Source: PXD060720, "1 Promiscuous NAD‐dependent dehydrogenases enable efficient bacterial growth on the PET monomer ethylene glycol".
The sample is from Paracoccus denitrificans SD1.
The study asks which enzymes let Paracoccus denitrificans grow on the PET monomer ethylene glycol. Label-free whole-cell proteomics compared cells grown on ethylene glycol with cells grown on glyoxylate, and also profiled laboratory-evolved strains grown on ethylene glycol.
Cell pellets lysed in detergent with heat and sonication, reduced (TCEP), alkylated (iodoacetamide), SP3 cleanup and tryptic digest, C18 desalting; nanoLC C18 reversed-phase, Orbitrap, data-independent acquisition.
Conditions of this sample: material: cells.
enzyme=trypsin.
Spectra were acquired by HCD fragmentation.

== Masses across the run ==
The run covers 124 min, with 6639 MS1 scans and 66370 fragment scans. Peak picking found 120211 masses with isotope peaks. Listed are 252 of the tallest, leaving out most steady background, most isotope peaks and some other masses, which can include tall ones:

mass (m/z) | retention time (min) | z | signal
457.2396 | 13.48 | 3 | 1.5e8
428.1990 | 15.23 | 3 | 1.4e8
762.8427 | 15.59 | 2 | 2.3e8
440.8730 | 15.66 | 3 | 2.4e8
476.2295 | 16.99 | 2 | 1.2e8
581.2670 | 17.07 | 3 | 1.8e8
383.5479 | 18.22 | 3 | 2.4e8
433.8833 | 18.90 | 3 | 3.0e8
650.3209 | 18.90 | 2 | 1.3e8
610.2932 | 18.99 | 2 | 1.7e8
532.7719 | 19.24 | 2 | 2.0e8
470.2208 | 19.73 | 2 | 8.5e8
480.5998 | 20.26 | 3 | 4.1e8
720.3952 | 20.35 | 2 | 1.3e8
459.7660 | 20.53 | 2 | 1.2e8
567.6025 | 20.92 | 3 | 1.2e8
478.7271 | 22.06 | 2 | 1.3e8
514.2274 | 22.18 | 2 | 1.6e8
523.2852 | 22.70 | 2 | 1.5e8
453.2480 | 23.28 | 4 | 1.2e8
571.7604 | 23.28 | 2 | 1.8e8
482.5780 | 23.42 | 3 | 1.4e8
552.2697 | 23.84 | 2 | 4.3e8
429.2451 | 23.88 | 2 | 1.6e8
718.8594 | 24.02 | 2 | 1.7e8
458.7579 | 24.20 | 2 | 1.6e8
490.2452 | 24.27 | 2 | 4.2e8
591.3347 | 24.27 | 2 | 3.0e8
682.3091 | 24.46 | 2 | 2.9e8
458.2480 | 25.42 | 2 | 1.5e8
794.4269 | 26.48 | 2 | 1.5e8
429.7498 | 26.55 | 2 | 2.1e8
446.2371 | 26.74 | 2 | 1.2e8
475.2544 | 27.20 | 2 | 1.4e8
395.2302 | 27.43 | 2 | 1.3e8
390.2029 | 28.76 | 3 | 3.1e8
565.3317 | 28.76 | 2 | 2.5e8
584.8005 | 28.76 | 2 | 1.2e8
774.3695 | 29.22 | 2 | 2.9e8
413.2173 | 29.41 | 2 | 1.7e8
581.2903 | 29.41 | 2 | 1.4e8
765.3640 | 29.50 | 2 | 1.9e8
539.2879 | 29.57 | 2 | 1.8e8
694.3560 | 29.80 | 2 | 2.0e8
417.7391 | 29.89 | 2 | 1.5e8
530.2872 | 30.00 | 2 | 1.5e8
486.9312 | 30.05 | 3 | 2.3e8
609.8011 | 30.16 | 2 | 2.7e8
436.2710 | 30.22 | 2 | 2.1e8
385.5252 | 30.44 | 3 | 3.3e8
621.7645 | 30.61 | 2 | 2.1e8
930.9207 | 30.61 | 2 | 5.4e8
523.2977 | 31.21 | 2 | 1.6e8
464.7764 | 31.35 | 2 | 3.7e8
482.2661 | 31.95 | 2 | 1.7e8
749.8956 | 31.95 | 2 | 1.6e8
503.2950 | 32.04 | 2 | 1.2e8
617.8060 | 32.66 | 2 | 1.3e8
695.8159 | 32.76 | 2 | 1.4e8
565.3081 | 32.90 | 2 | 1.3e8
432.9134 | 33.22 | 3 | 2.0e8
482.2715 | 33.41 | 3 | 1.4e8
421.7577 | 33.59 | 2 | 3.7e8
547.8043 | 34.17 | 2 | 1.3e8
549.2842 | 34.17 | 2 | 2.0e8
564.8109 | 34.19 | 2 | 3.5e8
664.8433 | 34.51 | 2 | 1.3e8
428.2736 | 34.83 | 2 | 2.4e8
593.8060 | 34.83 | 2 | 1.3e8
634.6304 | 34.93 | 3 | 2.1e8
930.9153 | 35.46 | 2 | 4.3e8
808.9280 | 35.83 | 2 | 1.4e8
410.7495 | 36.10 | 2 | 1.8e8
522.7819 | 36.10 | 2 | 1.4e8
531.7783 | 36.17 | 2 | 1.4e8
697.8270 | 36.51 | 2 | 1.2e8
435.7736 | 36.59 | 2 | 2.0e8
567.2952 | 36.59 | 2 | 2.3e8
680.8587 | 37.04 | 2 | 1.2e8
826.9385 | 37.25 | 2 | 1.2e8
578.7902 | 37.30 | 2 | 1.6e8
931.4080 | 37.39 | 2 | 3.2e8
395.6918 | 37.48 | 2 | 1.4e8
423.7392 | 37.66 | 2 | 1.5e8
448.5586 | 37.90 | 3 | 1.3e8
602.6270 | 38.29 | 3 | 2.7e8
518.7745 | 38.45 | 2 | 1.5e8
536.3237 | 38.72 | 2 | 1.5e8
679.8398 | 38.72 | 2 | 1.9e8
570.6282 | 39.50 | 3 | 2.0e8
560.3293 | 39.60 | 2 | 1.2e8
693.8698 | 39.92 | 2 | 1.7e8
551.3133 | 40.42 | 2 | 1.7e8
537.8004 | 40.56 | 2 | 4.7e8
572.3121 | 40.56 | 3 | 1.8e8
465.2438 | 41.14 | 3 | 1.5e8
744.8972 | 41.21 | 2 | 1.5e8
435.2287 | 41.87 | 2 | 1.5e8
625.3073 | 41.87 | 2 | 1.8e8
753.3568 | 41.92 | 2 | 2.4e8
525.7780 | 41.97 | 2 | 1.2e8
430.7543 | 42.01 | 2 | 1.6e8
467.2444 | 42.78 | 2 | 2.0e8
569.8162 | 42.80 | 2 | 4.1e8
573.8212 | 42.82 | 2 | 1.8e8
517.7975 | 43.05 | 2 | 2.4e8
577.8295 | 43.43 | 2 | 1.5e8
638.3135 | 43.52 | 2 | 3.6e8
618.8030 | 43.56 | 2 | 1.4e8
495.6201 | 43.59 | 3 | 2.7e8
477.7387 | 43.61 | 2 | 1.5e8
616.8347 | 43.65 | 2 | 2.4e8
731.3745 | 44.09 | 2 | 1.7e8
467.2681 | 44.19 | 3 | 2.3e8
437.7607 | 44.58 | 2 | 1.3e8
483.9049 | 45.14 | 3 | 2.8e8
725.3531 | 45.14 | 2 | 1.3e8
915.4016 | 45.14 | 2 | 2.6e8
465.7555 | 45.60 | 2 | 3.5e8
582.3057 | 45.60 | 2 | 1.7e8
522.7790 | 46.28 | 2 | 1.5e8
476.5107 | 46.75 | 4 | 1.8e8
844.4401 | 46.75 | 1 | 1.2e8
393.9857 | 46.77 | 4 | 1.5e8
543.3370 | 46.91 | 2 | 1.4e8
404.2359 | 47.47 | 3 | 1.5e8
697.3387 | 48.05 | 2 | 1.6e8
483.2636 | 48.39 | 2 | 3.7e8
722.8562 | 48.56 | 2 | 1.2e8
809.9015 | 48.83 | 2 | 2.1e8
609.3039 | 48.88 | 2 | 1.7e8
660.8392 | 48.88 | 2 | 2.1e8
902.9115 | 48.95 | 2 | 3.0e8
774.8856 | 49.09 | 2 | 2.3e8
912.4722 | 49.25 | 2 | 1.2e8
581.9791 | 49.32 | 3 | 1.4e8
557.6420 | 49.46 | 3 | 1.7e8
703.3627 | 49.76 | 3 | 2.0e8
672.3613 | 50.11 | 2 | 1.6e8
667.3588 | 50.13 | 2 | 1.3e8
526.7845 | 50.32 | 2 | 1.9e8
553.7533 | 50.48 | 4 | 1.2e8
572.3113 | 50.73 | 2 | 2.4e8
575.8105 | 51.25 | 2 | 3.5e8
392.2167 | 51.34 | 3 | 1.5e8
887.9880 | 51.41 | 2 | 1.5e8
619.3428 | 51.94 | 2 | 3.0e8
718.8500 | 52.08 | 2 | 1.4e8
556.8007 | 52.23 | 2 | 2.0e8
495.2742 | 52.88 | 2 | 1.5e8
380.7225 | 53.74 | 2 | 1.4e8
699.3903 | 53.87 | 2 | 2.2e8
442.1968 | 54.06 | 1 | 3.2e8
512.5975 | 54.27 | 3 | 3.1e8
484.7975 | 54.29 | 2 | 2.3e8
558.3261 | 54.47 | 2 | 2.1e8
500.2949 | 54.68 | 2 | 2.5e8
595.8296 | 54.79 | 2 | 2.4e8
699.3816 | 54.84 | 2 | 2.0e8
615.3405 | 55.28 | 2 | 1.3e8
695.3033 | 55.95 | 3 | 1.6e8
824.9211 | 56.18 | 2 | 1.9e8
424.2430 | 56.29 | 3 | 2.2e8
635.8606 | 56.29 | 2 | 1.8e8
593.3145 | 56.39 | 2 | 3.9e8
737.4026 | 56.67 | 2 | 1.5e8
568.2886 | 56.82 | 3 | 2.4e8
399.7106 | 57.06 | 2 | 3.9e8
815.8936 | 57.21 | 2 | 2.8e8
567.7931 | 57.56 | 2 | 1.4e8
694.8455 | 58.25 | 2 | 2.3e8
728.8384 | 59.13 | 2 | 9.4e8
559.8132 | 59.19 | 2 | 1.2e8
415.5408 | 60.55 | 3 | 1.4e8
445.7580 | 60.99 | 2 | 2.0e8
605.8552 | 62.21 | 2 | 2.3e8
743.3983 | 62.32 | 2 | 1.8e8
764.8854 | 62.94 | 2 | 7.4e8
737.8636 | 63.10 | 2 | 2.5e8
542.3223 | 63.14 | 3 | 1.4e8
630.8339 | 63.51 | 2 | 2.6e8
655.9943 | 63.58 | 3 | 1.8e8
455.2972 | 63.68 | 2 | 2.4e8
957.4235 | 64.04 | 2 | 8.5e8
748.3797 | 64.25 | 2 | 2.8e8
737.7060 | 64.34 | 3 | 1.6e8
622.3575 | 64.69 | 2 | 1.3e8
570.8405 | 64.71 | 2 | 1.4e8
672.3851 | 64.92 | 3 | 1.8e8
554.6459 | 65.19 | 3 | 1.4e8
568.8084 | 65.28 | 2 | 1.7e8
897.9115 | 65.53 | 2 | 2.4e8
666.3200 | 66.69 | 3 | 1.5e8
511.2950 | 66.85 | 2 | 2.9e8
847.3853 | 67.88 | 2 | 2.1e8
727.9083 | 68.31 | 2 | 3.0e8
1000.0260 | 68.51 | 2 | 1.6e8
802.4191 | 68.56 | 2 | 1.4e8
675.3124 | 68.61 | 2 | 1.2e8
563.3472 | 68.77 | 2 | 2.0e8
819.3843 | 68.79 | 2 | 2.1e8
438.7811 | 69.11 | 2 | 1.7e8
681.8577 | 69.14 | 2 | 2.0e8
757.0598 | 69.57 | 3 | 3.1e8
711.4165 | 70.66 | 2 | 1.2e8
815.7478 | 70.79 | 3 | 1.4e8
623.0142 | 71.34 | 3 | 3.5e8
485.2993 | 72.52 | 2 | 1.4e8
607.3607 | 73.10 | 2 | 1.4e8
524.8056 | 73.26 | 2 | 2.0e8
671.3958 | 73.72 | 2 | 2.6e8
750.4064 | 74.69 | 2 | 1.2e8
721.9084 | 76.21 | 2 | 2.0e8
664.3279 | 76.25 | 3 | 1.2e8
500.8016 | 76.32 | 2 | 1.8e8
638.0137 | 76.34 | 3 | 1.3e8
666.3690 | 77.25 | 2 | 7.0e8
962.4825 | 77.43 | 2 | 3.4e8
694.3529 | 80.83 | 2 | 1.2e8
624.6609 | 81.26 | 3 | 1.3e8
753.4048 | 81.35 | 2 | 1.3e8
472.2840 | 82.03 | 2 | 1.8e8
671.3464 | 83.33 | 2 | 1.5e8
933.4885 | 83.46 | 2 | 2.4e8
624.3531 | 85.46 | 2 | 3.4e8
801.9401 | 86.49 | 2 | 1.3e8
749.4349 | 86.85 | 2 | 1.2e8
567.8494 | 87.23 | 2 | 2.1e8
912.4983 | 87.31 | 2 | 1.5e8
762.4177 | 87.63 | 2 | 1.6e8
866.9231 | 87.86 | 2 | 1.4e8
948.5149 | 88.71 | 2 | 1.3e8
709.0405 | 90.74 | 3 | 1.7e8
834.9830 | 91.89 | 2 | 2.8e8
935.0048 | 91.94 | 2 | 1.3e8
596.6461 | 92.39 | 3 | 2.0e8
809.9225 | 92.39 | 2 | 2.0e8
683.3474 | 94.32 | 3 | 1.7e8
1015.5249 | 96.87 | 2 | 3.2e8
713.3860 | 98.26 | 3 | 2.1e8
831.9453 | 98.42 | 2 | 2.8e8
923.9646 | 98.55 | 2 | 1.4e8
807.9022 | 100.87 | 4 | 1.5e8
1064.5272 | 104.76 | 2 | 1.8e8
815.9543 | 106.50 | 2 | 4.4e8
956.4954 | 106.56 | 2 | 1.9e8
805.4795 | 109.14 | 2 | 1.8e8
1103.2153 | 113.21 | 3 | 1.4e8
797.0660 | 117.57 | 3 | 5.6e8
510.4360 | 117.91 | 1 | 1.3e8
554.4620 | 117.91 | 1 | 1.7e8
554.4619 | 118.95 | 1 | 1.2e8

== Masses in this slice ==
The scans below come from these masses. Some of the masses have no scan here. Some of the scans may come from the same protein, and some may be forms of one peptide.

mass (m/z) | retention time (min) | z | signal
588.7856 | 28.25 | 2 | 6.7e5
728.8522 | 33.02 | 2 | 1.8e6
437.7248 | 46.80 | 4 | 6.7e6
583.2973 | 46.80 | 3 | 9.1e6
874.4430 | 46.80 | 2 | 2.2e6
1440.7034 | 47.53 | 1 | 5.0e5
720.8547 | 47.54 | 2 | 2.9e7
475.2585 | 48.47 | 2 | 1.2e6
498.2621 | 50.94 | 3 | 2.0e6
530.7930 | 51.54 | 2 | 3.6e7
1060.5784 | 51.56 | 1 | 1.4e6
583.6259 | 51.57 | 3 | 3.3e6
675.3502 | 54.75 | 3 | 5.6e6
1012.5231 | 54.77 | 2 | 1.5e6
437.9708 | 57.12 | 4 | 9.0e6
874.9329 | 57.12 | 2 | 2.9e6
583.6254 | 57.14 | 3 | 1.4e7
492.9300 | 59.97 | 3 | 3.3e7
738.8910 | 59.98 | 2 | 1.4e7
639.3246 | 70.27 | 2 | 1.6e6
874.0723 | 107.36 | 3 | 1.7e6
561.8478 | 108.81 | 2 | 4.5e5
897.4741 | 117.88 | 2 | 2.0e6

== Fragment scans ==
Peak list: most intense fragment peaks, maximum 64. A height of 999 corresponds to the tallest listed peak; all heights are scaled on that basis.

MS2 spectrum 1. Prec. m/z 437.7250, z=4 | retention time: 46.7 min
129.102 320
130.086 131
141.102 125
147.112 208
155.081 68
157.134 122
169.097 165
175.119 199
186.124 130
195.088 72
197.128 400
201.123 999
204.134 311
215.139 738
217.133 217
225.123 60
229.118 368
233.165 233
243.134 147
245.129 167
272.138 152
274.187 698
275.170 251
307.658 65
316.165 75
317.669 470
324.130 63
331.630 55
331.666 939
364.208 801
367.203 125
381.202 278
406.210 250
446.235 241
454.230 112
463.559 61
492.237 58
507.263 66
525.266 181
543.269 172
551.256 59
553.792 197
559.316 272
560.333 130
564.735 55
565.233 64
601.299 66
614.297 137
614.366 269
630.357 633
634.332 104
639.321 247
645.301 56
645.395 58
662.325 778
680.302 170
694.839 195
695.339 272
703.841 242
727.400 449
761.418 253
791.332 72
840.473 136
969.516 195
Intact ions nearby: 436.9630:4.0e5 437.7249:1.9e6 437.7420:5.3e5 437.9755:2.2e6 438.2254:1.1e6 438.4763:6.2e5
Peak annotations: y1 +K = 147.112 | y2 +G = 204.134 | y3 +A = 275.170 | y4 +M = 406.210 | y5 +H = 543.269 | y5^2 = 272.138 | y6 +A = 614.297 | y6^2 = 307.658 | y7 +I = 727.400 | y7^3 = 243.134 | y8 +I = 840.473 | y9 +E = 969.516 | y10^2 +H = 553.792 | y12^2 +NG = 639.321 | y13^2 +E = 703.841 | y14^3 +L = 507.263 | b2 +VE = 229.118 | y1-18 = 129.102 | y1-17 = 130.086 | y2-18 = 186.124 | y13-18^2 = 694.839 | y13-17^2 = 695.339 | a2 = 201.123 | int(GHE) = 324.130
Candidate sequences:
#1 VELENGHEIIAHMAGK | 99%
From: Translation initiation factor IF-1 (infA, A1B2Z3)

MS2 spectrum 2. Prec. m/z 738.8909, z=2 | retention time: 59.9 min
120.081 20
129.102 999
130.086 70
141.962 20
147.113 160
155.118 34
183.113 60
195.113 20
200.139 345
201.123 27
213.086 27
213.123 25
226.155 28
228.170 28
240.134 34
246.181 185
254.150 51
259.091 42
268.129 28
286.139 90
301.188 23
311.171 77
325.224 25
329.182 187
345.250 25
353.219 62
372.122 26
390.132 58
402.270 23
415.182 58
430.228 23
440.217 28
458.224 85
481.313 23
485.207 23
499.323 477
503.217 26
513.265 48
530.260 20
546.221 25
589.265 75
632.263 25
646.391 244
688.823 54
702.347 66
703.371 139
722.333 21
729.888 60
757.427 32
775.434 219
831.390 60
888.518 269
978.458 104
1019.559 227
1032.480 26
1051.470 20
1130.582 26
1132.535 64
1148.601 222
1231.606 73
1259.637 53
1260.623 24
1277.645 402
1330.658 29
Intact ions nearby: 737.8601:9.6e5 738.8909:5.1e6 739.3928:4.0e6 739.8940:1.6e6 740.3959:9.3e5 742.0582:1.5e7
Peak annotations: y1 +K = 147.113 | y2 +V = 246.181 | y3 +V = 345.250 | y4 +G = 402.270 | y5 +P = 499.323 | y6 +F = 646.391 | y7 +E = 775.434 | y8 +L = 888.518 | y9 +M = 1019.559 | y10 +E = 1148.601 | y11 +E = 1277.645 | y12^2 +K = 703.371 | b2 +AK = 200.139 | b3 +E = 329.182 | b4 +E = 458.224 | b5 +M = 589.265 | b6 +L = 702.347 | b7 +E = 831.390 | b8 +F = 978.458 | b10 +PG = 1132.535 | b11 +V = 1231.606 | b12 +V = 1330.658 | y1-18 = 129.102 | y1-17 = 130.086 | y2-18 = 228.170 | y7-18 = 757.427 | y10-18 = 1130.582 | y11-18 = 1259.637 | y11-17 = 1260.623 | b2-17 = 183.113 | b3-18 = 311.171 | b4-18 = 440.217 | a3 = 301.188 | a4 = 430.228 | parent-18^2 = 729.888 | int(PGV) = 254.150 | int(EE) = 259.091 | int(PGVV) = 353.219 | int(EEM-18) = 372.122 | int(EEM) = 390.132 | int(EEML) = 503.217 | Imm-F = 120.081
Candidate sequences:
#1 AKEEMLEFPGVVK | 99%
From: Translation initiation factor IF-1 (infA, A1B2Z3)

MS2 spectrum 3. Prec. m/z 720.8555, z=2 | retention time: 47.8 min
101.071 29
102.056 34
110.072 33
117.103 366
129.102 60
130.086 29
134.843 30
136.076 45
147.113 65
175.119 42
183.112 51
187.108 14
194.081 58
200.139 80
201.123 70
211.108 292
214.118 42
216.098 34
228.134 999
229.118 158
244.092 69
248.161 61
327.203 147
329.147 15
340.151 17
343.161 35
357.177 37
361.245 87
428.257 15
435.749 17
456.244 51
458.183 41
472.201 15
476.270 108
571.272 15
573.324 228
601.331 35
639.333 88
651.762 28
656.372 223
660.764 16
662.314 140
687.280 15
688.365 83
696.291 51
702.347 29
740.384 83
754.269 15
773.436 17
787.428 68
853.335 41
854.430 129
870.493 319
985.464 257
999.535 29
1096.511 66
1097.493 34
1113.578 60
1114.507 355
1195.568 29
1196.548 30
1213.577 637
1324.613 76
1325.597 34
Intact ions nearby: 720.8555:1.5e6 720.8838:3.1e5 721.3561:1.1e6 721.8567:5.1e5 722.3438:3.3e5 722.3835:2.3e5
Peak annotations: y1 +K = 147.113 | y2 +T = 248.161 | y3 +L = 361.245 | y4 +D = 476.270 | y5 +Y = 639.333 | y6 +T = 740.384 | y7 +N = 854.430 | y8 +M = 985.464 | y9 +E = 1114.507 | y10 +V = 1213.577 | b2 +VQ = 228.134 | b3 +V = 327.203 | b4 +E = 456.244 | y1-18 = 129.102 | y1-17 = 130.086 | y9-17 = 1097.493 | y10-18 = 1195.568 | y10-17 = 1196.548 | y11-17 = 1324.613 | y11-18^2 = 662.314 | b2-17 = 211.108 | a2 = 200.139 | int(NT) = 216.098 | int(QVE) = 357.177 | Imm-Q = 101.071 | Imm-E = 102.056 | Imm-Y = 136.076
Candidate sequences:
#1 VQVEMNTYDLTK | 99%
From: Translation initiation factor IF-1 (infA, A1B2Z3)
Further peaks fit a co-eluting peptide: IDVNEPTVPDTIK [z=2] - b2 = 229.118 | b5 = 571.272 | y5 = 573.324 | y7 = 773.436 | y8 = 870.493 | y9 = 999.535 | y10 = 1113.578

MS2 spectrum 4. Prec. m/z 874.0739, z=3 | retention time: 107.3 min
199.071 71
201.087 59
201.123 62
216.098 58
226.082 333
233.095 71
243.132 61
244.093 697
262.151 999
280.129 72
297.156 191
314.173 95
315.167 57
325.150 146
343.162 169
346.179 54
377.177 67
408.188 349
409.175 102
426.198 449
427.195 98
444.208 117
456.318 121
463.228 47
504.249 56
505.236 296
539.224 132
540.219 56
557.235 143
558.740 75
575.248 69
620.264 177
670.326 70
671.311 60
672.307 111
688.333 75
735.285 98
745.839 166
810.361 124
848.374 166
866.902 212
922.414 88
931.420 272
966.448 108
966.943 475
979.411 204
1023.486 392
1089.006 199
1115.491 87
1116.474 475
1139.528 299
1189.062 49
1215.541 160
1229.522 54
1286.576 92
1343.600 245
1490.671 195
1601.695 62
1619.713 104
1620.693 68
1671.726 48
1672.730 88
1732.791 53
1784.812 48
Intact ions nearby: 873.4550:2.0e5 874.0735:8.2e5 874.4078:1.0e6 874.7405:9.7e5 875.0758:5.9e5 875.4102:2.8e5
Peak annotations: none
Candidate sequences: no peptide assigned
A peptide near this m/z would explain some peaks: ENVTMLAELEFGAVHMLDDQNSR [z=3] - b2 = 244.093 | y2 = 262.151 | b3 = 343.162 | b4 = 444.208 | y4 = 504.249 | b5 = 575.248 | b6 = 688.333 | y9 = 1115.491

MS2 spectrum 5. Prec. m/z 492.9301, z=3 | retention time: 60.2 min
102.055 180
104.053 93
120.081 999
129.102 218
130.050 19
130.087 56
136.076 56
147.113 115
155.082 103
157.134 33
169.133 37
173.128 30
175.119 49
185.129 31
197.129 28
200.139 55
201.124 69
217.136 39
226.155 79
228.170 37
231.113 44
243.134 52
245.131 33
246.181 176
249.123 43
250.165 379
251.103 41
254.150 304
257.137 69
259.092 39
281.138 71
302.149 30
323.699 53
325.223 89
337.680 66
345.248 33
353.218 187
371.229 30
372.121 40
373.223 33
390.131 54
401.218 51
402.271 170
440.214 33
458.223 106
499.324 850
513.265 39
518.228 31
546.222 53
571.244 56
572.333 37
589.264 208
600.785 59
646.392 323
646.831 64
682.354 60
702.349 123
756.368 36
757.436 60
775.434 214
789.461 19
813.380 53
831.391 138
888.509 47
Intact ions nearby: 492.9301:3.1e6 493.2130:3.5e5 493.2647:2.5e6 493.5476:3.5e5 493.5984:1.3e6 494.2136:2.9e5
Same neutral mass as scan 2, at another charge and at about the same time. The peaks in common include scan 2's b7, y1, y2, y3, y4, y5, y6 and y7.
Peak annotations: y1 +K = 147.113 | y2 +V = 246.181 | y3 +V = 345.248 | y3^2 = 173.128 | y4 +G = 402.271 | y5 +P = 499.324 | y5^2 = 250.165 | y6 +F = 646.392 | y6^2 = 323.699 | y7 +E = 775.434 | b2 +AK = 200.139 | b4 +EE = 458.223 | b5 +M = 589.264 | b6 +L = 702.349 | b7 +E = 831.391 | y1-18 = 129.102 | y1-17 = 130.087 | y2-18 = 228.170 | b4-18 = 440.214 | b7-18 = 813.380 | int(PG) = 155.082 | int(ML-28) = 217.136 | int(LE) = 243.134 | int(ML) = 245.131 | int(PGV) = 254.150 | int(EE) = 259.092 | int(FPG) = 302.149 | int(PGVV) = 353.218 | int(EEM-18) = 372.121 | int(EEM) = 390.131 | int(FPGV) = 401.218 | int(KEEM) = 518.228 | Imm-E = 102.055 | Imm-M = 104.053 | Imm-F = 120.081
Candidate sequences:
#1 AKEEMLEFPGVVK | 99%
From: Translation initiation factor IF-1 (infA, A1B2Z3)

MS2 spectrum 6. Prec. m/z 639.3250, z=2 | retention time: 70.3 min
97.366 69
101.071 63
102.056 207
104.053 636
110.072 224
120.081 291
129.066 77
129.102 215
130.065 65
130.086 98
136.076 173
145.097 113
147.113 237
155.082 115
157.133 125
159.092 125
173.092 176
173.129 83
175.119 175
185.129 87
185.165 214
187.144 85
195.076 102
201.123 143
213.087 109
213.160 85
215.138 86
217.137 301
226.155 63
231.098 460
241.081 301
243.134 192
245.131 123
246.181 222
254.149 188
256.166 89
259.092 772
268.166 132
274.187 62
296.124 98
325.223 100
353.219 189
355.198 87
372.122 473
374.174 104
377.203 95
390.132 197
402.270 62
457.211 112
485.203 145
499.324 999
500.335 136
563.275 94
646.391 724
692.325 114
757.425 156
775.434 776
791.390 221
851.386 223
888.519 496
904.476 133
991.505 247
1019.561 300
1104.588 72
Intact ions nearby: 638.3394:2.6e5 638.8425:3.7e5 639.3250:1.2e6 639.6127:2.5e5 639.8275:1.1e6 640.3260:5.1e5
Against scan 2, this peptide measures about 199.13 Da lighter. The peaks in common include that scan's y1, y2, y4, y5, y6, y7, y8 and y9. Shifted by that mass: scan 2's b4 to 259.092 (b2 here), b5 to 390.132 (b3 here).
Peak annotations: y1 +K = 147.113 | y2 +V = 246.181 | y4 +GV = 402.270 | y5 +P = 499.324 | y6 +F = 646.391 | y7 +E = 775.434 | y8 +L = 888.519 | y9 +M = 1019.561 | b2 +EE = 259.092 | b3 +M = 390.132 | y1-18 = 129.102 | y1-17 = 130.086 | y7-18 = 757.425 | b2-18 = 241.081 | b3-18 = 372.122 | b4-18 = 485.203 | a1 = 102.056 | a2 = 231.098 | int(PG) = 155.082 | int(LE-28) = 215.138 | int(ML-28) = 217.137 | int(LE) = 243.134 | int(ML) = 245.131 | int(PGV) = 254.149 | int(GVV) = 256.166 | int(PGVV) = 353.219 | int(EML) = 374.174 | Imm-M = 104.053 | Imm-F = 120.081
Candidate sequences:
#1 EEMLEFPGVVK | 99%
From: Translation initiation factor IF-1 (infA, A1B2Z3)
Further peaks fit a co-eluting peptide: ATLSLVEWTEK [z=2] - b2 = 173.092 | y3 = 377.203 | y5 = 692.325 | y6 = 791.390 | y7 = 904.476 | y8 = 991.505 | y9 = 1104.588

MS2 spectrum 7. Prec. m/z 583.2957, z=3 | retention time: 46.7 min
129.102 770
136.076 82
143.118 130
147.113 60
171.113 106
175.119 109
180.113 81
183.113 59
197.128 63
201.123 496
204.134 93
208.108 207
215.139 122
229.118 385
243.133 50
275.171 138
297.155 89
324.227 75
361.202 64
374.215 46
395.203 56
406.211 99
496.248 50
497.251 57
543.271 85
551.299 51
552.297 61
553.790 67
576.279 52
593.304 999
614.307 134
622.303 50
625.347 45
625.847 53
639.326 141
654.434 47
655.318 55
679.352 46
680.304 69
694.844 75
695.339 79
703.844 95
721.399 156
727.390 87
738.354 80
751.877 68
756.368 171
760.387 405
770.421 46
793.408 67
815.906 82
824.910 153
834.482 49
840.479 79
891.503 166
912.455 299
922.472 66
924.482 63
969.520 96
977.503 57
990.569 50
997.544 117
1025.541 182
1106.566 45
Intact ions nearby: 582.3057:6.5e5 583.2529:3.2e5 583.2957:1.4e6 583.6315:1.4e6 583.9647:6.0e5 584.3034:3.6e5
The same neutral mass as scan 1, at another charge and at about the same time. The peaks in common include that scan's y5, y6, y7, y8, y9, y10^2, y12^2 and y13^2.
Peak annotations: y1 +K = 147.113 | y2 +G = 204.134 | y3 +A = 275.171 | y4 +M = 406.211 | y5 +H = 543.271 | y6 +A = 614.307 | y7 +I = 727.390 | y8 +I = 840.479 | y9 +E = 969.520 | y10 +H = 1106.566 | y10^2 = 553.790 | y12^2 +NG = 639.326 | y13^2 +E = 703.844 | y14^2 +L = 760.387 | y15^2 +E = 824.910 | b2 +VE = 229.118 | y1-18 = 129.102 | y13-18^2 = 694.844 | y13-17^2 = 695.339 | y14-17^2 = 751.877 | y15-18^2 = 815.906 | a2 = 201.123
Candidate sequences:
#1 VELENGHEIIAHMAGK | 99%
From: Translation initiation factor IF-1 (infA, A1B2Z3)

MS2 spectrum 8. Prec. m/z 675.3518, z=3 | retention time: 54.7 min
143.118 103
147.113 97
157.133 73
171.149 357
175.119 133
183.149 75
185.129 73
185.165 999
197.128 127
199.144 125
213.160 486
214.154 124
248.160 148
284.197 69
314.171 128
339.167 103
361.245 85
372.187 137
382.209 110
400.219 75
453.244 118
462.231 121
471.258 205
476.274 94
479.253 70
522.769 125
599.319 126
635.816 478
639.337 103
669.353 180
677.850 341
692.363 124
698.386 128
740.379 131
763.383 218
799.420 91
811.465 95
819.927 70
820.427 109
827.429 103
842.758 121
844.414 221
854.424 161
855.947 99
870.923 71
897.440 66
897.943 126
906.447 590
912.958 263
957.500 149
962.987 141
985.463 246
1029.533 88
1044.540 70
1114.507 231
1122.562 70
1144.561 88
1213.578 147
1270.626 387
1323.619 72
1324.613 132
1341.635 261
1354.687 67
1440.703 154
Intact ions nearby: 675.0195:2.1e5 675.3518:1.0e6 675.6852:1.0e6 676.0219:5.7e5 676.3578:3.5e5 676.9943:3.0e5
Against scan 3, the neutral mass is about 583.34 Da heavier. Shared peaks include scan 3's y3, y4, y5, y6, y7, y8, y9 and y10. Shifted by that mass: scan 3's b2 to 811.465 (b8 here).
Peak annotations: y1 +K = 147.113 | y2 +T = 248.160 | y3 +L = 361.245 | y4 +D = 476.274 | y5 +Y = 639.337 | y6 +T = 740.379 | y7 +N = 854.424 | y8 +M = 985.463 | y9 +E = 1114.507 | y10 +V = 1213.578 | y11 +Q = 1341.635 | y12 +V = 1440.703 | y15^2 +GDK = 870.923 | y16^2 +A = 906.447 | y17^2 +L = 962.987 | b2 +VL = 213.160 | b3 +A = 284.197 | b8 = 811.465 | y11-18 = 1323.619 | y11-17 = 1324.613 | y16-18^2 = 897.440 | a2 = 185.165 | parent-18^3 = 669.353 | int(LA-28) = 157.133 | int(LA) = 185.129 | int(AGDK) = 372.187 | int(GDKV) = 400.219 | int(DKVQ) = 471.258 | y16-18^2 M+1 = 897.943
Candidate sequences:
#1 VLAGDKVQVEMNTYDLTK | 99%
From: Translation initiation factor IF-1 (infA, A1B2Z3)

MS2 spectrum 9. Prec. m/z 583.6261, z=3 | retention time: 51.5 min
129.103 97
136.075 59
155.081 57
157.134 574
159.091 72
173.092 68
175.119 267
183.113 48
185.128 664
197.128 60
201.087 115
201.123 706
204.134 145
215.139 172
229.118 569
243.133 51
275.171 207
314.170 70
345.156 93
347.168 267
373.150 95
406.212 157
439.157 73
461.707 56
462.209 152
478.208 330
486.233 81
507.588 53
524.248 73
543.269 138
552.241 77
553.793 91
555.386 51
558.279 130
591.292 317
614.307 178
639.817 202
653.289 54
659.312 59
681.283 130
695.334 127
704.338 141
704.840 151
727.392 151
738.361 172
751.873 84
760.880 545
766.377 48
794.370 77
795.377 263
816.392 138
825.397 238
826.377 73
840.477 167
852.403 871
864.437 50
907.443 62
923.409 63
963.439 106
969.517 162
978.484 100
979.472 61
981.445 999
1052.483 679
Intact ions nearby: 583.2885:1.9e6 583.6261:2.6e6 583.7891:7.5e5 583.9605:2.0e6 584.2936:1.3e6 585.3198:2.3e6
Relative to scan 1, this peptide measures about 0.99 Da heavier. Recurring here: that scan's y3, y4, y5, y6, y7, y8, y9 and y10^2. Shifted by that mass, divided by the ion's charge: that scan's y12^2 to 639.817, y13^2 to 704.338, y14^3 to 507.588.
Peak annotations: y2 +GK = 204.134 | y3 +A = 275.171 | y4 +M = 406.212 | y5 +H = 543.269 | y6 +A = 614.307 | y7 +I = 727.392 | y8 +I = 840.477 | y9 +E = 969.517 | y10^2 +H = 553.793 | y12^2 +N(+0.98)G = 639.817 | y13^2 +E = 704.338 | y14^2 +L = 760.880 | y14^3 = 507.588 | y15^2 +E = 825.397 | b2 +VE = 229.118 | y1-18 = 129.103 | y13-18^2 = 695.334 | y14-18^2 = 751.873 | y15-18^2 = 816.392 | a2 = 201.123 | int(EN(+0.98)GH) = 439.157 | y13^2 M+1 = 704.840
Candidate sequences:
#1 VELEN(+0.98)GHEIIAHMAGK | 95%
From: Translation initiation factor IF-1 (infA, A1B2Z3)

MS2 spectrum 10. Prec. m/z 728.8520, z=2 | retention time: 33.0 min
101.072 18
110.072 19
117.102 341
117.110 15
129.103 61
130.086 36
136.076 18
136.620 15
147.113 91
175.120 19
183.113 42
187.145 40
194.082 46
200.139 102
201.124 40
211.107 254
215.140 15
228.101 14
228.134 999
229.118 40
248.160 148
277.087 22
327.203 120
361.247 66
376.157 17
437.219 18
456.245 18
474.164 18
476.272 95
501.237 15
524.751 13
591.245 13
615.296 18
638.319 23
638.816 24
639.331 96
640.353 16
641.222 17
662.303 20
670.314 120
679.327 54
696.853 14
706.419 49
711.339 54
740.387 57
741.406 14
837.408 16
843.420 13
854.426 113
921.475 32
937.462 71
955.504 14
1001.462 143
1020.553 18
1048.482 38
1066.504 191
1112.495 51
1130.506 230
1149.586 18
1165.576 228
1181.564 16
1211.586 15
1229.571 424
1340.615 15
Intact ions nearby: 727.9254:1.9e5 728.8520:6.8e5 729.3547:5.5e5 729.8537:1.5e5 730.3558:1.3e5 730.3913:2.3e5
Against scan 3, this peptide measures about 15.99 Da heavier. Recurring here: that scan's b4, y1, y2, y3, y4, y5, y6 and y7. Moved by the same mass: scan 3's y8 to 1001.462, y9 to 1130.506, y10 to 1229.571.
Peak annotations: y1 +K = 147.113 | y2 +T = 248.160 | y3 +L = 361.247 | y4 +D = 476.272 | y5 +Y = 639.331 | y6 +T = 740.387 | y7 +N = 854.426 | y8 +M(+15.99) = 1001.462 | y8^2 = 501.237 | y9 +E = 1130.506 | y10 +V = 1229.571 | y10^2 = 615.296 | y11^2 +Q = 679.327 | b2 +VQ = 228.134 | b3 +V = 327.203 | b4 +E = 456.245 | y1-18 = 129.103 | y1-17 = 130.086 | y7-17 = 837.408 | y8-64 = 937.462 | y9-64 = 1066.504 | y9-18 = 1112.495 | y10-64 = 1165.576 | y11-17 = 1340.615 | y11-18^2 = 670.314 | b2-17 = 211.107 | a2 = 200.139 | parent-64^2 = 696.853 | int(LT-28) = 187.145 | int(VE-28) = 201.124 | int(LT) = 215.140 | int(VE) = 229.118 | int(EM(+15.99)) = 277.087 | int(VEM(+15.99)) = 376.157 | Imm-Q = 101.072 | Imm-Y = 136.076
Candidate sequences:
#1 VQVEM(+15.99)NTYDLTK | 99%
From: Translation initiation factor IF-1 (infA, A1B2Z3)

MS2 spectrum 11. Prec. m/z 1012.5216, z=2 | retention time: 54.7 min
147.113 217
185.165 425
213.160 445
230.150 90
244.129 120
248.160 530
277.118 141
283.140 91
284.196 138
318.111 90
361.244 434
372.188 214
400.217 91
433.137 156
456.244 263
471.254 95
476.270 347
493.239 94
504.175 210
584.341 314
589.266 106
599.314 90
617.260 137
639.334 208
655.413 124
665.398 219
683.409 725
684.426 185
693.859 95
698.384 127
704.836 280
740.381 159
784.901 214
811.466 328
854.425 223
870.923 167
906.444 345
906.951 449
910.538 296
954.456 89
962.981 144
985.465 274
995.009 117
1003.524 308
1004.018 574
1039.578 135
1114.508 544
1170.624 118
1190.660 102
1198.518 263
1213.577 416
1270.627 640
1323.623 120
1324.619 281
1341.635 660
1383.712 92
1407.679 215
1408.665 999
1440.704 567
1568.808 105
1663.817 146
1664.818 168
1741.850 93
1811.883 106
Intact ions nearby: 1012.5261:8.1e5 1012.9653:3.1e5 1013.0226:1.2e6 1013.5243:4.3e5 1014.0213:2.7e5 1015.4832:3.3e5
Same neutral mass as scan 8, at another charge and at about the same time. The peaks in common include scan 8's y8, y9, y10, y11, y12, y15^2, y16^2 and y17^2.
Peak annotations: y1 +K = 147.113 | y2 +T = 248.160 | y3 +L = 361.244 | y4 +D = 476.270 | y5 +Y = 639.334 | y6 +T = 740.381 | y7 +N = 854.425 | y8 +M = 985.465 | y9 +E = 1114.508 | y10 +V = 1213.577 | y11 +Q = 1341.635 | y12 +V = 1440.704 | y13 +K = 1568.808 | y13^2 = 784.901 | y15^2 +GD = 870.923 | y16 +A = 1811.883 | y16^2 = 906.444 | y17^2 +L = 962.981 | b2 +VL = 213.160 | b3 +A = 284.196 | b5 +GD = 456.244 | b6 +K = 584.341 | b7 +V = 683.409 | b8 +Q = 811.466 | b9 +V = 910.538 | b10 +E = 1039.578 | b11 +M = 1170.624 | y2-18 = 230.150 | y11-18 = 1323.623 | y11-17 = 1324.619 | b7-18 = 665.398 | a2 = 185.165 | a7 = 655.413 | parent-18^2 = 1003.524 | int(DK) = 244.129 | int(AGDK) = 372.188 | int(GDKV) = 400.217 | int(DKVQ) = 471.254 | y16^2 M+1 = 906.951 | parent-18^2 M+1 = 1004.018
Candidate sequences:
#1 VLAGDKVQVEMNTYDLTK | 99%
From: Translation initiation factor IF-1 (infA, A1B2Z3)

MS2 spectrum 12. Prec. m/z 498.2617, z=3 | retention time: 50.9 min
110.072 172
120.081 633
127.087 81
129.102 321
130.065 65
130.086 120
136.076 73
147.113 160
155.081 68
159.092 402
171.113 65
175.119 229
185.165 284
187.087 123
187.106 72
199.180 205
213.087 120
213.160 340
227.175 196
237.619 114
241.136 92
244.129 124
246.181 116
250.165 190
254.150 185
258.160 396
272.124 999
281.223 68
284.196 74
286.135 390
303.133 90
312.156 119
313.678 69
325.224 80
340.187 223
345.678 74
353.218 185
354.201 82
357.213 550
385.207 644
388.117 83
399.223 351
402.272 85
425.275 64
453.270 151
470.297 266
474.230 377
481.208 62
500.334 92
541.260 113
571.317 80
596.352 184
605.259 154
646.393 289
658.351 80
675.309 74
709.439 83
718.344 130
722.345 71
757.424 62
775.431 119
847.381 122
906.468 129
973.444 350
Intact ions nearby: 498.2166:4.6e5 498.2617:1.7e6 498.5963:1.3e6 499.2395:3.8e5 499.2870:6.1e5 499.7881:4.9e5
Relative to scan 5, the neutral mass is about 15.99 Da heavier. Shared peaks include that scan's y1, y2, y4, y5^2, y6 and y7. Moved by the same mass: scan 5's b5 to 605.259, b6 to 718.344, b7 to 847.381.
Peak annotations: y1 +K = 147.113 | y2 +V = 246.181 | y4 +GV = 402.272 | y5^2 +P = 250.165 | y6 +F = 646.393 | y7 +E = 775.431 | b5 = 605.259 | b5^2 = 303.133 | b6 +L = 718.344 | b7 +E = 847.381 | y1-18 = 129.102 | y1-17 = 130.086 | y7-18 = 757.424 | b3-17 = 312.156 | b5-64 = 541.260 | Imm-F = 120.081
Candidate sequences:
#1 AKEEM(+15.99)LEFPGVVK | 99%
From: Translation initiation factor IF-1 (infA, A1B2Z3)

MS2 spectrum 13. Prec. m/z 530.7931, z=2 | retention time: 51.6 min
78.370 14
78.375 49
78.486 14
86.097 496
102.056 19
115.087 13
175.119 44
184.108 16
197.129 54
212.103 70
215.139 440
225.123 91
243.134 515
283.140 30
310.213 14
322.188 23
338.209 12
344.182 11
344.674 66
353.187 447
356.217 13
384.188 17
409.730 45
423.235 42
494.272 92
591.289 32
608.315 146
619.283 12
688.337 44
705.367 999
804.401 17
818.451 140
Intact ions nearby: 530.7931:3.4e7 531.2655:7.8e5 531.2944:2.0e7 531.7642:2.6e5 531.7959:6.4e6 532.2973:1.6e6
Peak annotations: y1 +R = 175.119 | y2 +F = 322.188 | y3 +T = 423.235 | y4 +A = 494.272 | y5 +N = 608.315 | y6 +P = 705.367 | y6^2 = 353.187 | y7 +L = 818.451 | y7^2 = 409.730 | b2 +EL = 243.134 | b3 +L = 356.217 | y5-17 = 591.289 | y6-17 = 688.337 | y6-18^2 = 344.182 | y6-17^2 = 344.674 | b2-18 = 225.123 | b3-18 = 338.209 | a1 = 102.056 | a2 = 215.139 | int(PN-28) = 184.108 | int(PN) = 212.103 | int(PNA) = 283.140 | int(PNAT) = 384.188 | Imm-L/I = 86.097
Candidate sequences:
#1 ELLPNATFR | 99%
From: Translation initiation factor IF-1 (infA, A1B2Z3)

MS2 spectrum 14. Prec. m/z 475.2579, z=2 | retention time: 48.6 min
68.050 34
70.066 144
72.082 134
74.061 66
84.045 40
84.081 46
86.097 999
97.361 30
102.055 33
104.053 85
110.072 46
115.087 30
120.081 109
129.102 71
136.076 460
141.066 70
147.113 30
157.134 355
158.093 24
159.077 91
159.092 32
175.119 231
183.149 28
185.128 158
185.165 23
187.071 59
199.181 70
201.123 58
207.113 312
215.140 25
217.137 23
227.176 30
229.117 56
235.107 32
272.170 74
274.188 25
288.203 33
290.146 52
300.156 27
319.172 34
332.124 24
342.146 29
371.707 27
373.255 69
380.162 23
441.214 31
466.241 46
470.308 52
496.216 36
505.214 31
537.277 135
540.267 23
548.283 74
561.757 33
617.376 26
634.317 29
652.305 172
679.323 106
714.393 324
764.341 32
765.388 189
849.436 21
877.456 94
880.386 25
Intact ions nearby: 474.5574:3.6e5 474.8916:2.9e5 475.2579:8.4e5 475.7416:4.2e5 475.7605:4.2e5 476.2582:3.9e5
Peak annotations: y1 +R = 175.119 | y3 +GS = 319.172 | y4 +F = 466.241 | y5 +A = 537.277 | y6 +D = 652.305 | y7 +I = 765.388 | b2 +AI = 185.128 | y1-17 = 158.093 | a2 = 157.134 | int(DA-28) = 159.077 | int(DA) = 187.071 | int(II-28) = 199.181 | int(ID-28) = 201.123 | int(II) = 227.176 | int(ID) = 229.117 | int(IDA) = 300.156 | Imm-L/I = 86.097 | Imm-F = 120.081
Candidate sequences:
#1 AIIDAFGSR | 99%
From: Cardiolipin synthase (Pden_1986, A1B3I4)

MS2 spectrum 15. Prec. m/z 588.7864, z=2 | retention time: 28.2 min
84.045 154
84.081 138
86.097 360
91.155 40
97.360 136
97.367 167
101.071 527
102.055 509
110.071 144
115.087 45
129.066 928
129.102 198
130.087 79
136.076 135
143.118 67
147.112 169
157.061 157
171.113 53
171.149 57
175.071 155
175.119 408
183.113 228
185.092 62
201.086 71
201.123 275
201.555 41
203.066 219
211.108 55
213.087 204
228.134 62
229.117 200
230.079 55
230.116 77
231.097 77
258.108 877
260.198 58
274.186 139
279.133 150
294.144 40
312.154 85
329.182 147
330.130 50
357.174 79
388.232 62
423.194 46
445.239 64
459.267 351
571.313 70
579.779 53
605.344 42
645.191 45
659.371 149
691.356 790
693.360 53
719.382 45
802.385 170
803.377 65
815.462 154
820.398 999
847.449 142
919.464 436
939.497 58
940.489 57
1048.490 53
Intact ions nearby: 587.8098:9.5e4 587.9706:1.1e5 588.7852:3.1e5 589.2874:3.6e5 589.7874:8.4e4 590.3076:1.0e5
Peak annotations: y1 +R = 175.119 | y2 +V = 274.186 | y3 +N = 388.232 | y4 +A = 459.267 | y6 +TM = 691.356 | y7 +E = 820.398 | y8 +V = 919.464 | b2 +GA = 129.066 | b3 +E = 258.108 | b4 +V = 357.174 | y7-18 = 802.385 | y7-17 = 803.377 | a2 = 101.071 | a3 = 230.116 | a4 = 329.182 | parent-18^2 = 579.779 | int(AE) = 201.086 | int(EV-28) = 201.123 | int(EV-18) = 211.108 | int(ET-18) = 213.087 | int(EV) = 229.117 | int(ET) = 231.097 | Imm-E-18 = 84.045 | Imm-E = 102.055
Candidate sequences:
#1 GAEVETMANVR | 99%
From: Cardiolipin synthase (Pden_1986, A1B3I4)

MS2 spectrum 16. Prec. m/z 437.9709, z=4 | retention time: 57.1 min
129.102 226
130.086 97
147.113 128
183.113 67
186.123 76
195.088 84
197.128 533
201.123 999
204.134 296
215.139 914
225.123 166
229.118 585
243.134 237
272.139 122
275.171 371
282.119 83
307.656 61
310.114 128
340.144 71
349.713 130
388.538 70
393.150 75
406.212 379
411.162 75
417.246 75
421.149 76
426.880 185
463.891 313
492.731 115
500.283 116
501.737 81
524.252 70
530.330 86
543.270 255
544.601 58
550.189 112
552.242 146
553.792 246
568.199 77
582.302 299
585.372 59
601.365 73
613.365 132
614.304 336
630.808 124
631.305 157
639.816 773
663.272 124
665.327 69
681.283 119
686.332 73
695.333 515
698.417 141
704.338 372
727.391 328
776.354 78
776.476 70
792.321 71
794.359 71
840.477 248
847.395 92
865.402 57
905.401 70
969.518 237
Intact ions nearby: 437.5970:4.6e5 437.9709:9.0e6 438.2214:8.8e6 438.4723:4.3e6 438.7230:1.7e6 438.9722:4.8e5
The same neutral mass as scan 9, in a different charge state, but 6 min later. The peaks in common include scan 9's y5, y6, y7, y8, y9, y10^2, y12^2 and y13^2.
Peak annotations: y1 +K = 147.113 | y2 +G = 204.134 | y3 +A = 275.171 | y4 +M = 406.212 | y5 +H = 543.270 | y5^2 = 272.139 | y6 +A = 614.304 | y6^2 = 307.656 | y7 +I = 727.391 | y7^3 = 243.134 | y8 +I = 840.477 | y9 +E = 969.518 | y10^2 +H = 553.792 | y11^2 +G = 582.302 | y11^3 = 388.538 | y12^2 +N(+0.98) = 639.816 | y12^3 = 426.880 | y13^2 +E = 704.338 | b2 +VE = 229.118 | y1-18 = 129.102 | y1-17 = 130.086 | y2-18 = 186.123 | y12-18^2 = 630.808 | y12-17^2 = 631.305 | y13-18^2 = 695.333 | a2 = 201.123 | int(GH) = 195.088 | int(N(+0.98)GH) = 310.114 | int(AHM) = 340.144
Candidate sequences:
#1 VELEN(+0.98)GHEIIAHMAGK | 99%
From: Translation initiation factor IF-1 (infA, A1B2Z3)

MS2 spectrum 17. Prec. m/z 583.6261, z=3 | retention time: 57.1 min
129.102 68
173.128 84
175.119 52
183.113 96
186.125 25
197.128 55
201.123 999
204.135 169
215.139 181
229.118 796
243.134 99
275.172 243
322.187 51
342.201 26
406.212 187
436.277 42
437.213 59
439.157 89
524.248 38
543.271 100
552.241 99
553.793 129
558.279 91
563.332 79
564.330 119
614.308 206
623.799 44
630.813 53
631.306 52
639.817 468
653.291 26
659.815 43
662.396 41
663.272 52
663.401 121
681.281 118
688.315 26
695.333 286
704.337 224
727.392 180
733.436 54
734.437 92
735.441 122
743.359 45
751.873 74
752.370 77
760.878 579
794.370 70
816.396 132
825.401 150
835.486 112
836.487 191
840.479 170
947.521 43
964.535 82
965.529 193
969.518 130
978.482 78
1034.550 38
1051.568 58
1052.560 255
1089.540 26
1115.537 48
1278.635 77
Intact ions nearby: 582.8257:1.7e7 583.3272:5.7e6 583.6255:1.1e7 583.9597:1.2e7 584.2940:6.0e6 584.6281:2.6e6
The same precursor as scan 9, but 6 min later. Recurring here: scan 9's y7, y8, y9, y10^2, y12^2, y13^2, y14^2 and y15^2.
Peak annotations: y2 +GK = 204.135 | y3 +A = 275.172 | y4 +M = 406.212 | y5 +H = 543.271 | y6 +A = 614.308 | y7 +I = 727.392 | y8 +I = 840.479 | y9 +E = 969.518 | y10^2 +H = 553.793 | y12 +N(+0.98)G = 1278.635 | y12^2 = 639.817 | y13^2 +E = 704.337 | y14^2 +L = 760.878 | y15^2 +E = 825.401 | b2 +VE = 229.118 | b3 +L = 342.201 | y1-18 = 129.102 | y2-18 = 186.125 | y12-18^2 = 630.813 | y12-17^2 = 631.306 | y13-18^2 = 695.333 | y14-18^2 = 751.873 | y14-17^2 = 752.370 | y15-18^2 = 816.396 | a2 = 201.123 | int(EL-28) = 215.139 | int(EL) = 243.134 | int(IAH) = 322.187 | int(GHEI) = 437.213 | int(EN(+0.98)GH) = 439.157
Candidate sequences:
#1 VELEN(+0.98)GHEIIAHMAGK | 98%
From: Translation initiation factor IF-1 (infA, A1B2Z3)

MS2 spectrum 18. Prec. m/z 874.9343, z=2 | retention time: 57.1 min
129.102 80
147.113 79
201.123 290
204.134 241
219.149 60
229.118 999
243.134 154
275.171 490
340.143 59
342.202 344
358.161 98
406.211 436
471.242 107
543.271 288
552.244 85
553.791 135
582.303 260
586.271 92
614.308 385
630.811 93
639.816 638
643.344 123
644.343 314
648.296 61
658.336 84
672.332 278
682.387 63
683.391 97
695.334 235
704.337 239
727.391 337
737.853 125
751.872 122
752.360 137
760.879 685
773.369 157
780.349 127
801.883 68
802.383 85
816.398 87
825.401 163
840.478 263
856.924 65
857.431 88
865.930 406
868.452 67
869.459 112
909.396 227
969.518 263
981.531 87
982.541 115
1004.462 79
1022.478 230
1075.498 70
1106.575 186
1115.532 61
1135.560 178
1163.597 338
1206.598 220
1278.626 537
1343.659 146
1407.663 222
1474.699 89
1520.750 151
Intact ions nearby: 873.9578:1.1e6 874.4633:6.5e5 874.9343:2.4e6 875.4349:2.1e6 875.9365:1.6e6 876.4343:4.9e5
The same neutral mass as scan 16, at another charge and at about the same time. Recurring here: scan 16's y6, y7, y8, y9, y10^2, y11^2, y12^2 and y13^2.
Peak annotations: y1 +K = 147.113 | y2 +G = 204.134 | y3 +A = 275.171 | y4 +M = 406.211 | y5 +H = 543.271 | y6 +A = 614.308 | y7 +I = 727.391 | y8 +I = 840.478 | y9 +E = 969.518 | y10 +H = 1106.575 | y10^2 = 553.791 | y11 +G = 1163.597 | y11^2 = 582.303 | y12 +N(+0.98) = 1278.626 | y12^2 = 639.816 | y13 +E = 1407.663 | y13^2 = 704.337 | y14 +L = 1520.750 | y14^2 = 760.879 | y15^2 +E = 825.401 | b2 +VE = 229.118 | b3 +L = 342.202 | b4 +E = 471.242 | b5 +N(+0.98) = 586.271 | b7 +GH = 780.349 | b8 +E = 909.396 | b9 +I = 1022.478 | b10 +I = 1135.560 | b11 +A = 1206.598 | b12 +H = 1343.659 | b12^2 = 672.332 | b13 +M = 1474.699 | b13^2 = 737.853 | b14^2 +A = 773.369 | b15^2 +G = 801.883 | y1-18 = 129.102 | y12-18^2 = 630.811 | y13-18^2 = 695.334 | y14-18^2 = 751.872 | y14-17^2 = 752.360 | y15-18^2 = 816.398 | b9-18 = 1004.462 | a2 = 201.123 | parent-18^2 = 865.930 | int(EL) = 243.134 | int(AHM) = 340.143 | int(LEN(+0.98)) = 358.161 | b15^2 M+1 = 802.383
Candidate sequences:
#1 VELEN(+0.98)GHEIIAHMAGK | 99%
From: Translation initiation factor IF-1 (infA, A1B2Z3)

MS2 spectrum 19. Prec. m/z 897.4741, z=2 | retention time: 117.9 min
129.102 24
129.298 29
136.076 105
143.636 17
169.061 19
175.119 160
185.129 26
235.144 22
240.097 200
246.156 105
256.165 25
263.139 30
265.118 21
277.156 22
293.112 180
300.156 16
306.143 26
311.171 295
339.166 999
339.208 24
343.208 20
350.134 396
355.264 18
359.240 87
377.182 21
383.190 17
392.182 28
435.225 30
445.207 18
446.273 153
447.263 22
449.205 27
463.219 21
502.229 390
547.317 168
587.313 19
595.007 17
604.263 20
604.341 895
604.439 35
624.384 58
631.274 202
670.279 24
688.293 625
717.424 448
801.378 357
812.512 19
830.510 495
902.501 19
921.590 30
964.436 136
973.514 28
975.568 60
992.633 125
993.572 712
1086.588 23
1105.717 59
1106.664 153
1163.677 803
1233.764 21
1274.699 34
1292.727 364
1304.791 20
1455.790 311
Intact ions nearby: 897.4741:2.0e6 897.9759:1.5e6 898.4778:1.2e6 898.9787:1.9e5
Peak annotations: none
Candidate sequences: no peptide assigned

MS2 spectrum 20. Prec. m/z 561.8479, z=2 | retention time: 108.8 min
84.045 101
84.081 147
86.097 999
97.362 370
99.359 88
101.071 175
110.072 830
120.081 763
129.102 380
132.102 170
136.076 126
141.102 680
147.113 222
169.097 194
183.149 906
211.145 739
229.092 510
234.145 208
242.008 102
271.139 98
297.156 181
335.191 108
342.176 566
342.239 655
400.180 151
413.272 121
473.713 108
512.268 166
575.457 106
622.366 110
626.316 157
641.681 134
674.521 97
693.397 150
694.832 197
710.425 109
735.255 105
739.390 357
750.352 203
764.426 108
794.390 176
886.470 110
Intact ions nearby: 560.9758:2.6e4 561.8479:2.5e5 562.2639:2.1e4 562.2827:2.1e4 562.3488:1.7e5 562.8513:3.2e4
Peak annotations: y1 +L = 132.102 | y3 +PI = 342.239 | y4 +A = 413.272 | b2 +NN = 229.092 | b3 +L = 342.176 | b7 = 710.425 | b6-17 = 622.366 | b7-17 = 693.397 | b8-17 = 764.426 | Imm-L/I = 86.097
Candidate sequences:
#1 NNLLALAAPIL | 95%
From: Cardiolipin synthase (Pden_1986, A1B3I4)

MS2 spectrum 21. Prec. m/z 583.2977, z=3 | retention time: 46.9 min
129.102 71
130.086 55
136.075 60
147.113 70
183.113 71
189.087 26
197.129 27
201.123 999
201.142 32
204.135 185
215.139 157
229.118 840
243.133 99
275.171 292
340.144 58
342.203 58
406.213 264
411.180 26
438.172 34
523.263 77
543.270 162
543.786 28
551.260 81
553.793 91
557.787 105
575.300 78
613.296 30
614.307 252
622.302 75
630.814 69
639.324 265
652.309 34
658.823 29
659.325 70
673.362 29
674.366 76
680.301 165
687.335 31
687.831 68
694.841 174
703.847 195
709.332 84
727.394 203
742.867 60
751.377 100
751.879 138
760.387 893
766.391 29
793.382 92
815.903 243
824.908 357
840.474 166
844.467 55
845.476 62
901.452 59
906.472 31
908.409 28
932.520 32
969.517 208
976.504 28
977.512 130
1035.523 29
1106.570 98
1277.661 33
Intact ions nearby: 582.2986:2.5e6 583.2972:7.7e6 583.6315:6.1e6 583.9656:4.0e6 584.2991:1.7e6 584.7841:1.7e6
Same neutral mass as scan 1, in a different charge state and at about the same time. Recurring here: scan 1's y5, y6, y7, y8, y9, y10^2, y12^2 and y13^2.
Peak annotations: y1 +K = 147.113 | y2 +G = 204.135 | y3 +A = 275.171 | y4 +M = 406.213 | y5 +H = 543.270 | y6 +A = 614.307 | y7 +I = 727.394 | y8 +I = 840.474 | y9 +E = 969.517 | y10 +H = 1106.570 | y10^2 = 553.793 | y12^2 +NG = 639.324 | y13^2 +E = 703.847 | y14^2 +L = 760.387 | y15^2 +E = 824.908 | b2 +VE = 229.118 | b3 +L = 342.203 | b8 = 908.409 | y1-18 = 129.102 | y1-17 = 130.086 | y12-17^2 = 630.814 | y13-18^2 = 694.841 | y14-18^2 = 751.377 | y14-17^2 = 751.879 | y15-18^2 = 815.903 | a2 = 201.123 | int(EL-28) = 215.139 | int(EL) = 243.133 | int(AHM) = 340.144 | int(AHMA) = 411.180 | int(ENGH) = 438.172
Candidate sequences:
#1 VELENGHEIIAHMAGK | 99%
From: Translation initiation factor IF-1 (infA, A1B2Z3)

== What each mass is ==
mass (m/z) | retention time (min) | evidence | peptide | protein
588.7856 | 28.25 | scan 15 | GAEVETMANVR | Cardiolipin synthase (A1B3I4)
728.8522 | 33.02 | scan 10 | VQVEM(+15.99)NTYDLTK | infA
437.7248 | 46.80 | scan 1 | VELENGHEIIAHMAGK | infA
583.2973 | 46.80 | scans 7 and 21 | VELENGHEIIAHMAGK | infA
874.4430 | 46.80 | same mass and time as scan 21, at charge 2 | VELENGHEIIAHMAGK | infA
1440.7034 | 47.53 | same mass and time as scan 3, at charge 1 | VQVEMNTYDLTK | infA
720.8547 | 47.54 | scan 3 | VQVEMNTYDLTK | infA
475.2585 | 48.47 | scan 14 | AIIDAFGSR | Cardiolipin synthase (A1B3I4)
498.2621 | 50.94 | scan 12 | AKEEM(+15.99)LEFPGVVK | infA
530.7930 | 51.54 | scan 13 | ELLPNATFR | infA
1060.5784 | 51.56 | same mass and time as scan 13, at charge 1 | ELLPNATFR | infA
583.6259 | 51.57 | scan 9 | VELEN(+0.98)GHEIIAHMAGK | infA
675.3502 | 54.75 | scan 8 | VLAGDKVQVEMNTYDLTK | infA
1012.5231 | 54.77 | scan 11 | VLAGDKVQVEMNTYDLTK | infA
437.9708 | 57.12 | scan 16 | VELEN(+0.98)GHEIIAHMAGK | infA
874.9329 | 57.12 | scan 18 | VELEN(+0.98)GHEIIAHMAGK | infA
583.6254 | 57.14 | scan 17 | VELEN(+0.98)GHEIIAHMAGK | infA
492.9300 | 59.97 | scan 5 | AKEEMLEFPGVVK | infA
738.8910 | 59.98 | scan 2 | AKEEMLEFPGVVK | infA
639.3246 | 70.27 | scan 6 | EEMLEFPGVVK | infA
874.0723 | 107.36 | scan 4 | unknown | -
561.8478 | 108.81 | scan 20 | NNLLALAAPIL | Cardiolipin synthase (A1B3I4)
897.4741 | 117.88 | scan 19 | unknown | -

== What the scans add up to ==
- Scans 1, 2, 3, 5, 6, 7, 8, 9, 10, 11, 12, 13, 16, 17, 18 and 21: 6 peptides of Translation initiation factor IF-1 (infA, A1B2Z3). These scans cover residues 2-39 and 47-64 of its 72 residues.
- Scans 14, 15 and 20: 3 peptides of Cardiolipin synthase (Pden_1986, A1B3I4). These scans cover residues 60-70, 168-176 and 465-475 of its 475 residues.